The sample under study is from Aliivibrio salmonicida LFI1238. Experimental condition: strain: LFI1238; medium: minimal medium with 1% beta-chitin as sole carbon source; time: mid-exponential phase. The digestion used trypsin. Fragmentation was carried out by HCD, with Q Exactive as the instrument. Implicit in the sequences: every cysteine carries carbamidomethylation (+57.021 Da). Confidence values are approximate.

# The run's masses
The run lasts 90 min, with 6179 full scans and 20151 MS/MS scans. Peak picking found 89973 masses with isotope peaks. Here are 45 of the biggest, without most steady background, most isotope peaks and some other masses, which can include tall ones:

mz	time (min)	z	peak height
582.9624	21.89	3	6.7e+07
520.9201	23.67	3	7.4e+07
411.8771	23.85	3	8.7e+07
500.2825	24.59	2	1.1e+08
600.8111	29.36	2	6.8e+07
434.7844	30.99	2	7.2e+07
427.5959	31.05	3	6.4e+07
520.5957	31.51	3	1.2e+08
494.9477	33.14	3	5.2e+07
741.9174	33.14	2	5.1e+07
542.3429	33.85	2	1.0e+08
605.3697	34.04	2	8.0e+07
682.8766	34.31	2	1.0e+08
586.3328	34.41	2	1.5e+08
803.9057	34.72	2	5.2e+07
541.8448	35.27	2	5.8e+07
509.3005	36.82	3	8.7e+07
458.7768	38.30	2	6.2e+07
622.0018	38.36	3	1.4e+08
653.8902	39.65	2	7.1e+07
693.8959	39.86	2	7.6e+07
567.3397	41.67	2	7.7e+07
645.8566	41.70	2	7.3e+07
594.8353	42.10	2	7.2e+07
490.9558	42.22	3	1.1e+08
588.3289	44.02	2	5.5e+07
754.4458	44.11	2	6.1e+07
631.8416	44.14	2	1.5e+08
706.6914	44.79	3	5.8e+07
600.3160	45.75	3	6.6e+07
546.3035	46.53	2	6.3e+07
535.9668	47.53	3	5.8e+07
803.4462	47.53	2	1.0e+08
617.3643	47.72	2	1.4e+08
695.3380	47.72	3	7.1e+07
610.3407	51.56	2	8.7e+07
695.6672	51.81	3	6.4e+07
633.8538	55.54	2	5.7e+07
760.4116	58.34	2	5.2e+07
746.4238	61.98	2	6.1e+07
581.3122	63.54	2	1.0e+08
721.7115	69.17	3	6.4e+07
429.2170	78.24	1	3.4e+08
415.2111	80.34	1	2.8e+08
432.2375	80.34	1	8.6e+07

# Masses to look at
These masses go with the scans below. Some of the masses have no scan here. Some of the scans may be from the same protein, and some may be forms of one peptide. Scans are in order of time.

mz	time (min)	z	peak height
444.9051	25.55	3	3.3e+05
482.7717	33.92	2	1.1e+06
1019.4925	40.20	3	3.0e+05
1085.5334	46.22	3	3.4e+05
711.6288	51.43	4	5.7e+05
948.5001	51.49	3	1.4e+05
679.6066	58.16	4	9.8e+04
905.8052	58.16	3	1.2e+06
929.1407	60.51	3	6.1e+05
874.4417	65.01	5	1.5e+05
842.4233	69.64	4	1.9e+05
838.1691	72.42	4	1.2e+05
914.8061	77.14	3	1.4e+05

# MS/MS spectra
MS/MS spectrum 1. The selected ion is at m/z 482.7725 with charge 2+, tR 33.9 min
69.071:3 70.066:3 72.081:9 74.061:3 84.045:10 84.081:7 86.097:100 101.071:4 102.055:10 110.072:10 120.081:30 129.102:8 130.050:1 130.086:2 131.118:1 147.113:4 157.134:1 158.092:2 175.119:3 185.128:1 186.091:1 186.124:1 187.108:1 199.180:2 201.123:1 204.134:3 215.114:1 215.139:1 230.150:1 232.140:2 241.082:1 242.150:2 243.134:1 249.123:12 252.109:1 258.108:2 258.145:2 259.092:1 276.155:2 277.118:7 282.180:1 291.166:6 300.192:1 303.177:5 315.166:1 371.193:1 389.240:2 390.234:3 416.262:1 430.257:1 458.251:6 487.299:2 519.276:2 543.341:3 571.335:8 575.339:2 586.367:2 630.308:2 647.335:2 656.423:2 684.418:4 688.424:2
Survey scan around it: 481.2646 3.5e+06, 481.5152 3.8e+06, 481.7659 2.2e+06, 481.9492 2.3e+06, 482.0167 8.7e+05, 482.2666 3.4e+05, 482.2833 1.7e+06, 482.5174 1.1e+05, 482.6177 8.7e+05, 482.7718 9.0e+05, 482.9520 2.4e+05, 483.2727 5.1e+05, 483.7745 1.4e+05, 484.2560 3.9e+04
Labelled peaks: y1 = 147.113, y2 = 276.155, y3 = 389.240, y5 = 575.339, y6 = 688.424, b2 = 277.118, y1-H2O = 129.102, y1-NH3 = 130.086, y2-H2O = 258.145, a2 = 249.123, int(SV) = 187.108, int(IS) = 201.123, int(EI-CO) = 215.139, int(EI) = 243.134, int(ISV-H2O) = 282.180, int(ISV) = 300.192, imm. V = 72.081, imm. E-H2O = 84.045, imm. K-NH3 = 84.081, imm. L/I = 86.097, imm. E = 102.055, imm. F = 120.081
Interpretation: FEISVLEK
Conf.: 99%
Further peaks fit a co-eluting peptide: RGPFLLIQEVSGK, charge 3, m/z 481.95; its peaks: y2 = 204.134, y3 = 291.166, y4 = 390.234, b4 = 458.251, y5 = 519.276, b5 = 571.335, y6 = 647.335, b6 = 684.418

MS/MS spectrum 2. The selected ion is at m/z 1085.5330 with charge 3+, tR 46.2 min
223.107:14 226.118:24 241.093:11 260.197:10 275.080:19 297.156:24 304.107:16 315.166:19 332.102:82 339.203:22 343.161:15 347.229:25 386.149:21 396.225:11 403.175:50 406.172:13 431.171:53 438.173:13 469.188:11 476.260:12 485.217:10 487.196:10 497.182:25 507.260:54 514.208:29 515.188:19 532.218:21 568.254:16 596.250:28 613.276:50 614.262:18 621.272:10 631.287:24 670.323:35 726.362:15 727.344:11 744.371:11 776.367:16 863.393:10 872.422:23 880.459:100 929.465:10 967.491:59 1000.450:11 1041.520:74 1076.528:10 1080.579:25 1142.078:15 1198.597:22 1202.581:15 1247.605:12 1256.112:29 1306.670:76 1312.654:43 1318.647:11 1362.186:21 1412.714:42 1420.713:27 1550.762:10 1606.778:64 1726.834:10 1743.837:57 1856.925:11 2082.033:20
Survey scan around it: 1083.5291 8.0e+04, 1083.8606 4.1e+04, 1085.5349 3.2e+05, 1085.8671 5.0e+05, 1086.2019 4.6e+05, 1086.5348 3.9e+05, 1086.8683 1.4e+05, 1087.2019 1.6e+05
Labelled peaks: y2 = 260.197, y3 = 347.229, y4 = 507.260, y5 = 670.323, y7 = 880.459, y8 = 967.491, y9 = 1080.579, y11 = 1306.670, y12 = 1420.713, y14 = 1606.778, y15 = 1743.837, y15^2 = 872.422, y16 = 1856.925, y18 = 2082.033, y18^2 = 1041.520, y21^2 = 1198.597, y22^2 = 1256.112, y23^2 = 1312.654, y24^2 = 1362.186, y25^2 = 1412.714, b3 = 332.102, b4 = 431.171, b5 = 532.218, b6 = 631.287, b7 = 744.371, y19-NH3^2 = 1076.528, y22-NH3^2 = 1247.605, b5-H2O = 514.208, b5-NH3 = 515.188, b6-H2O = 613.276, b6-NH3 = 614.262, b7-H2O = 726.362, b7-NH3 = 727.344, a3 = 304.107, a4 = 403.175, int(PQ) = 226.118, int(CN) = 275.080, int(NVT-H2O) = 297.156, int(NVT) = 315.166, int(PQI) = 339.203, int(LDN) = 343.161, int(HGEN) = 438.173, int(PQIH) = 476.260, int(PLYCS) = 621.272
Interpretation: GCNVTVLDNLSPQIHGENPELSPLYCSIK
Conf.: 99%

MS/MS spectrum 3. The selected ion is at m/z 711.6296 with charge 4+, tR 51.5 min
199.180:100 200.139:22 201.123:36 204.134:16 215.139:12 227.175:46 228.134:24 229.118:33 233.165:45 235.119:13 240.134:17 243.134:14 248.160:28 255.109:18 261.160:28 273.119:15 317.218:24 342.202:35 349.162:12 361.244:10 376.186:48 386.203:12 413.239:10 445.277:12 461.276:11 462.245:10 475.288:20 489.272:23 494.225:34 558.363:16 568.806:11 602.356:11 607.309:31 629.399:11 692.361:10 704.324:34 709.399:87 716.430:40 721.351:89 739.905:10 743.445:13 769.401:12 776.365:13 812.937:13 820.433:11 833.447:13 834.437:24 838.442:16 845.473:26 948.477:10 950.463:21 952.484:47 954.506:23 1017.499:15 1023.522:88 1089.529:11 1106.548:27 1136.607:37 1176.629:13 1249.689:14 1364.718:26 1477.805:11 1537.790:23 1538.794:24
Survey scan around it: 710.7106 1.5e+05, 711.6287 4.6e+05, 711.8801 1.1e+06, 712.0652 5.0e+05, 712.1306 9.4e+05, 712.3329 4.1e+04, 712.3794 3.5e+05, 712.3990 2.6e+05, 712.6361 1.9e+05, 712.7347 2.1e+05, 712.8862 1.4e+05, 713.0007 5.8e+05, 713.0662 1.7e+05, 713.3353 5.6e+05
Labelled peaks: y2 = 248.160, y3 = 361.244, y4 = 475.288, y6 = 709.399, y7 = 838.442, y8 = 952.484, y9 = 1023.522, y10 = 1136.607, y10^2 = 568.806, y11 = 1249.689, y12 = 1364.718, y13 = 1477.805, y14^2 = 812.937, b4 = 494.225, b5 = 607.309, b6 = 721.351, b7 = 834.437, b9 = 948.477, b11 = 1106.548, y7-H2O = 820.433, b6-NH3 = 704.324, b10-H2O = 1017.499, b11-NH3 = 1089.529, int(IN-CO) = 200.139, int(DI-CO) = 201.123, int(IT) = 215.139, int(IN) = 228.134, int(DI) = 229.118, int(IF-CO) = 233.165, int(PH) = 235.119, int(IF) = 261.160, int(GGSA) = 273.119, int(LDL) = 342.202, int(PHN) = 349.162, int(FLD) = 376.186, int(DLLA) = 413.239, int(PHNI) = 462.245, int(IFLD) = 489.272
Interpretation: KYSDINIGGSAIFLDLLANEPHNITK
Conf.: 99%
Further peaks fit a co-eluting peptide: LIIEKPFGYDLESALQLGK, charge 3, m/z 712.07; its peaks: y2 = 204.134, b2 = 227.175, y3 = 317.218, y4 = 445.277, y5 = 558.363, y6 = 629.399, y7 = 716.430, y8 = 845.473, b10 = 1176.629, y14 = 1537.790

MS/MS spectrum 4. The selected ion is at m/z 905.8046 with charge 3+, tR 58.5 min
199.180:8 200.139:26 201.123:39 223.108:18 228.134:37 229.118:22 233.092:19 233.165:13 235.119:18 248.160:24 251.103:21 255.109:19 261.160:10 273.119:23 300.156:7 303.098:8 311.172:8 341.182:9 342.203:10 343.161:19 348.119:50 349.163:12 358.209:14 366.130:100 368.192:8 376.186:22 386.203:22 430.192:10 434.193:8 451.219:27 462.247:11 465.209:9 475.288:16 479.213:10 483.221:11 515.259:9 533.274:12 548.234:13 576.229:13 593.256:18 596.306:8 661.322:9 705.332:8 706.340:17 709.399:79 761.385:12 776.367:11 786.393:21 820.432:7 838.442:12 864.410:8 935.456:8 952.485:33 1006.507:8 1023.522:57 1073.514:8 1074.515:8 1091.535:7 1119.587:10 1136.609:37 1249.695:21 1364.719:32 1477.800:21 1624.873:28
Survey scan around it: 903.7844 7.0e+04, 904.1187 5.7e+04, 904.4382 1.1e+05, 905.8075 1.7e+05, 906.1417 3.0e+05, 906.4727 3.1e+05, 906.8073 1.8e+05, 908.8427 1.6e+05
Relative to scan 3, the neutral mass is about 128.10 Da lighter. Shared peaks include that scan's y6, y7, y8, y9, y10, y11, y12 and y13. Moved by the same mass: that scan's b4 to 366.130 (b3 here), b5 to 479.213 (b4 here), b6 to 593.256 (b5 here), b7 to 706.340 (b6 here).
Labelled peaks: y2 = 248.160, y4 = 475.288, y6 = 709.399, y7 = 838.442, y8 = 952.485, y9 = 1023.522, y10 = 1136.609, y11 = 1249.695, y12 = 1364.719, y13 = 1477.800, y14 = 1624.873, b2 = 251.103, b3 = 366.130, b4 = 479.213, b5 = 593.256, b6 = 706.340, b11 = 1091.535, y7-H2O = 820.432, y8-NH3 = 935.456, y10-NH3 = 1119.587, b2-H2O = 233.092, b3-H2O = 348.119, b5-NH3 = 576.229, b11-NH3 = 1074.515, a2 = 223.108, a4 = 451.219, int(IN-CO) = 200.139, int(DI-CO) = 201.123, int(IN) = 228.134, int(DI) = 229.118, int(IF-CO) = 233.165, int(PH) = 235.119, int(IF) = 261.160, int(GGSA) = 273.119, int(LDL) = 342.203, int(DIN) = 343.161, int(PHN) = 349.163, int(FLD) = 376.186, int(SDIN) = 430.192, int(PHNI) = 462.247
Interpretation: YSDINIGGSAIFLDLLANEPHNITK
Conf.: 99%

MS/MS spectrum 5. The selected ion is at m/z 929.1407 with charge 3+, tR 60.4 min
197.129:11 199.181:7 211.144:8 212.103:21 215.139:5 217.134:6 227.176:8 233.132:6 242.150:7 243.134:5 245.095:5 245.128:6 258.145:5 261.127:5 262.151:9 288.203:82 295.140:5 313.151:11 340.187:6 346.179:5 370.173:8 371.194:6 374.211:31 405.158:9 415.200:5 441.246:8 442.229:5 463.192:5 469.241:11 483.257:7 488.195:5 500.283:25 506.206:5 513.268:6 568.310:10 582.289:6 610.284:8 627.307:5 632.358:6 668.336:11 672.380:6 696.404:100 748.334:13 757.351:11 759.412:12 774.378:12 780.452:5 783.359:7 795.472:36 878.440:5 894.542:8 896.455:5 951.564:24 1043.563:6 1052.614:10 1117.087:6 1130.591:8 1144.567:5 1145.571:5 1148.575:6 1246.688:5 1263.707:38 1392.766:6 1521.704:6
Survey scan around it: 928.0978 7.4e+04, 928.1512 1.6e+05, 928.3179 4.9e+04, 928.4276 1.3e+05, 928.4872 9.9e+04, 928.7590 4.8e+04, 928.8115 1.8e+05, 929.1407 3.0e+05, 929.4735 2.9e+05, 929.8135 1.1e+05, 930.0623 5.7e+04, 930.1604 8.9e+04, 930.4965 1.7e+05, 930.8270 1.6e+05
Labelled peaks: y2 = 288.203, y4 = 500.283, y6 = 696.404, y7 = 795.472, y8 = 894.542, y9 = 951.564, y10 = 1052.614, y12 = 1263.707, y12^2 = 632.358, b3 = 242.150, b4 = 371.194, b5 = 442.229, b6 = 513.268, b7 = 627.307, b8 = 774.378, b14 = 1521.704, y4-NH3 = 483.257, y12-NH3 = 1246.688, b7-NH3 = 610.284, b8-NH3 = 757.351, int(VP) = 197.129, int(PN) = 212.103, int(TI) = 215.139, int(FP-CO) = 217.134, int(IE) = 243.134, int(FP) = 245.128, int(TGV) = 258.145, int(PNT-H2O) = 295.140, int(PNT) = 313.151, int(IEP) = 340.187, int(PNTG) = 370.173, int(PFC) = 405.158, int(PNTGV) = 469.241, int(PFCT) = 506.206, int(PNTGVV) = 568.310, int(PFCTIE) = 748.334
Interpretation: AGIEAANFPFCTIEPNTGVVPVPDLR isolated at M+1
Conf.: 99%

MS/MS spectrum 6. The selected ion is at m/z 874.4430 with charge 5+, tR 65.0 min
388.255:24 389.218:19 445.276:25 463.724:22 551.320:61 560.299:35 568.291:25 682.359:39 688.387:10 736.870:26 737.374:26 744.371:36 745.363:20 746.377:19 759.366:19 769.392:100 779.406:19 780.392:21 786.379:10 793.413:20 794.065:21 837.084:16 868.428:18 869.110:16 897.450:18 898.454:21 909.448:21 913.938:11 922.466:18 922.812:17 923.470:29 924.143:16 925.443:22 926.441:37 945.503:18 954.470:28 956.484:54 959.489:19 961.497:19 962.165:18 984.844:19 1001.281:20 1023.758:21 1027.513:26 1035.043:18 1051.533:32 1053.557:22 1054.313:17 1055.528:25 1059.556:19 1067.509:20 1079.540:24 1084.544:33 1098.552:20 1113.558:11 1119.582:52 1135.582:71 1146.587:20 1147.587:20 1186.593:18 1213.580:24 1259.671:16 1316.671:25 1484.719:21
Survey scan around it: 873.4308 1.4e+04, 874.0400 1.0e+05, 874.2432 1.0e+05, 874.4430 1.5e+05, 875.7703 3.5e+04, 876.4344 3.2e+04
Labelled peaks: y3 = 388.255, y4 = 551.320, y5 = 682.359, y6 = 769.392, y7 = 897.450, y8 = 954.470, y9 = 1055.528, y11 = 1213.580, y14 = 1484.719, b3 = 389.218, b24^3 = 923.470, b26^3 = 984.844, b28^3 = 1051.533, y7+i = 898.454
Interpretation: FIQGTVESRDDWLEALKDIDTVVHLAAETGTGQSMYQIK isolated at M+3
Conf.: 90%

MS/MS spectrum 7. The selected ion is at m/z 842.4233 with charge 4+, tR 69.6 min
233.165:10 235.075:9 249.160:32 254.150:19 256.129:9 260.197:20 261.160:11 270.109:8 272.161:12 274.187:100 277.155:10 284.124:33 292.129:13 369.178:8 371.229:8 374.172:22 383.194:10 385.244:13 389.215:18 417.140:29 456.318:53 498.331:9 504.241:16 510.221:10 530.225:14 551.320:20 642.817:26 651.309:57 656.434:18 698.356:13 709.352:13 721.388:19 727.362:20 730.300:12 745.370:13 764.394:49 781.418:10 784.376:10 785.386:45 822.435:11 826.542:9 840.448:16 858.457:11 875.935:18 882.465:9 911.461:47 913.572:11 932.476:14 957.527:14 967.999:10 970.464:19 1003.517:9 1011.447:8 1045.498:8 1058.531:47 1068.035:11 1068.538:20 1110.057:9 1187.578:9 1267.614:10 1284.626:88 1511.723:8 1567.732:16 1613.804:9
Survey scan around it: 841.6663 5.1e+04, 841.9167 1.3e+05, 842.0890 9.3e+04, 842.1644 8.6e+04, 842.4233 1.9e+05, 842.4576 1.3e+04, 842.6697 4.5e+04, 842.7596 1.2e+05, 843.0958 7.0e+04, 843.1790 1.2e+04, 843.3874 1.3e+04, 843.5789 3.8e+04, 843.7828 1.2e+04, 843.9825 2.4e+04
Labelled peaks: y2 = 260.197, y4 = 551.320, y5 = 698.356, y6 = 785.386, y8 = 970.464, b3 = 417.140, b4 = 530.225, b6 = 730.300, b14 = 1613.804, b15^2 = 875.935, b16^2 = 932.476, b17^2 = 967.999, b18^2 = 1003.517, b19^2 = 1068.035, y3-NH3 = 371.229, y6-CH4SO = 721.388, b19^2+i = 1068.538
Interpretation: DDWLEALKDIDTVVHLAAETGTGQSM(ox)YQIK isolated at M+3
Conf.: 90%

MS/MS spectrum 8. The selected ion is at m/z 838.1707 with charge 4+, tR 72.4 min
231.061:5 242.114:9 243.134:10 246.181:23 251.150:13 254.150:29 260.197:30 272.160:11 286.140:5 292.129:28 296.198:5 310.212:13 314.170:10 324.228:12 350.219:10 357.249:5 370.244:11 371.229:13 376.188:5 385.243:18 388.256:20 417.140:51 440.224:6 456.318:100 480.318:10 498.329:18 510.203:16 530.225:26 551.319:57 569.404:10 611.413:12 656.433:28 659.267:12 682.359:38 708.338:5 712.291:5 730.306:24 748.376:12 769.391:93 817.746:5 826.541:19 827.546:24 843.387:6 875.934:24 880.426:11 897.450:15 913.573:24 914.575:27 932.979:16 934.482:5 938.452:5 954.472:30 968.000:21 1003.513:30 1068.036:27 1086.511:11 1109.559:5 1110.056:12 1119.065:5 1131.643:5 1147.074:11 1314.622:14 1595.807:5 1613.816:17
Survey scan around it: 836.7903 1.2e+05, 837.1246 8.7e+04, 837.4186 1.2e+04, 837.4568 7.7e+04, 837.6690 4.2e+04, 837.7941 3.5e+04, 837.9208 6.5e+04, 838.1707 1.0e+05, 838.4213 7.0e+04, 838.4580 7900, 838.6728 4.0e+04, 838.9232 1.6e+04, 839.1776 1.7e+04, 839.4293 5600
Labelled peaks: y2 = 260.197, y3 = 388.256, y4 = 551.319, y5 = 682.359, y6 = 769.391, y7 = 897.450, y8 = 954.472, b2 = 231.061, b3 = 417.140, b4 = 530.225, b5 = 659.267, b6 = 730.306, b7 = 843.387, b9 = 1086.511, b11 = 1314.622, b12^2 = 708.338, b14 = 1613.816, b15^2 = 875.934, b17^2 = 968.000, b18^2 = 1003.513, b19^2 = 1068.036, b21^2 = 1147.074, b23^3 = 817.746, y3-H2O = 370.244, y3-NH3 = 371.229, y7-NH3 = 880.426, y7-H2O^2 = 440.224, b6-H2O = 712.291, b14-H2O = 1595.807, b20-H2O^2 = 1109.559, b20-NH3^2 = 1110.056, int(LE) = 243.134, int(HL) = 251.150, int(YQ) = 292.129, int(LEA) = 314.170, int(VHL) = 350.219, int(QSMY) = 510.203
Interpretation: DDWLEALKDIDTVVHLAAETGTGQSMYQIK isolated at M+2
Conf.: 99%

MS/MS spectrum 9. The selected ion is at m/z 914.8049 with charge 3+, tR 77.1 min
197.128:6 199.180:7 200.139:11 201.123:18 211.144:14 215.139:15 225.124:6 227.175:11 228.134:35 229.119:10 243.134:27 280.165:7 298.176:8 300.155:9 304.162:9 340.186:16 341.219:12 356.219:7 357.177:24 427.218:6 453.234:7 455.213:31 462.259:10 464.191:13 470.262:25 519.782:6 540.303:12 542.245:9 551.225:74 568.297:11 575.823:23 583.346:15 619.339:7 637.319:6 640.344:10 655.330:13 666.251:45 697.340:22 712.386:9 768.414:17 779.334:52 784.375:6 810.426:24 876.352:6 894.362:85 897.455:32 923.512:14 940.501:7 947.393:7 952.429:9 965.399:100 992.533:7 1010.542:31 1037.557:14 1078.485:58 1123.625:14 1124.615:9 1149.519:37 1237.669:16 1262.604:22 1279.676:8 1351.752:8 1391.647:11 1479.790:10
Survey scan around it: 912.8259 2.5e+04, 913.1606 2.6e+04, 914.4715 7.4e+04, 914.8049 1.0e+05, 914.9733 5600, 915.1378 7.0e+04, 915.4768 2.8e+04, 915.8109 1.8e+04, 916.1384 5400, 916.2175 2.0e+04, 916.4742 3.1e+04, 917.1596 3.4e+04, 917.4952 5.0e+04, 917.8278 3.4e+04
Labelled peaks: y2 = 304.162, y3 = 464.191, y4 = 551.225, y5 = 666.251, y6 = 779.334, y7 = 894.362, y8 = 965.399, y9 = 1078.485, y10 = 1149.519, y11 = 1262.604, y12 = 1391.647, b2 = 201.123, b3 = 298.176, b5 = 540.303, b6 = 655.330, b7 = 768.414, b8 = 897.455, b9 = 1010.542, b10 = 1123.625, b11 = 1237.669, b13 = 1479.790, y7-H2O = 876.352, y8-H2O = 947.393, b3-H2O = 280.165, b6-H2O = 637.319, b9-H2O = 992.533, int(II-CO) = 199.180, int(IN-CO) = 200.139, int(PI) = 211.144, int(IE-CO) = 215.139, int(IE-H2O) = 225.124, int(II) = 227.175, int(IN) = 228.134, int(DI) = 229.119, int(IE) = 243.134, int(LAD) = 300.155, int(PIE) = 340.186, int(IIN) = 341.219, int(IEI) = 356.219, int(NLE) = 357.177, int(SPIE) = 427.218, int(PIED) = 455.213, int(EIIN) = 470.262, int(PIEDI) = 568.297, int(PIEDIE) = 697.340
Interpretation: ISPIEDIEIINLELALADLDSCER isolated at M+1
Conf.: 99%

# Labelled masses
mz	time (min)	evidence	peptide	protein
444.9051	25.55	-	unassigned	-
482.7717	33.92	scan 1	FEISVLEK	engD
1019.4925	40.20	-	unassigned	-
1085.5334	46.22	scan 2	GCNVTVLDNLSPQIHGENPELSPLYCSIK	NAD dependent epimerase/dehydratase (B6EHD6)
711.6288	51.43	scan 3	KYSDINIGGSAIFLDLLANEPHNITK	NAD dependent epimerase/dehydratase (B6EHD6)
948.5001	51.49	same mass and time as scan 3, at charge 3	KYSDINIGGSAIFLDLLANEPHNITK	NAD dependent epimerase/dehydratase (B6EHD6)
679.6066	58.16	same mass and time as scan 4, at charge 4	YSDINIGGSAIFLDLLANEPHNITK	NAD dependent epimerase/dehydratase (B6EHD6)
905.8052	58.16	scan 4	YSDINIGGSAIFLDLLANEPHNITK	NAD dependent epimerase/dehydratase (B6EHD6)
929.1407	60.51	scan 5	AGIEAANFPFCTIEPNTGVVPVPDLR isolated at M+1	engD
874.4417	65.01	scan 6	FIQGTVESRDDWLEALKDIDTVVHLAAETGTGQSMYQIK isolated at M+3	NAD dependent epimerase/dehydratase (B6EHD6)
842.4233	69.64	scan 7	DDWLEALKDIDTVVHLAAETGTGQSM(ox)YQIK isolated at M+3	NAD dependent epimerase/dehydratase (B6EHD6)
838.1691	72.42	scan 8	DDWLEALKDIDTVVHLAAETGTGQSMYQIK isolated at M+2	NAD dependent epimerase/dehydratase (B6EHD6)
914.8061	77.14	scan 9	ISPIEDIEIINLELALADLDSCER isolated at M+1	engD

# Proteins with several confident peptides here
- Scans 1, 5 and 9: 3 peptides of Ribosome-binding ATPase YchF (engD, B6EHG9). These scans cover residues 25-50, 119-142 and 160-167 of its 363 residues.
- Scans 2, 3, 4, 6, 7 and 8: 5 peptides of NAD dependent epimerase/dehydratase (VSAL_I3029, B6EHD6). These scans cover residues 26-54 and 59-123 of its 378 residues.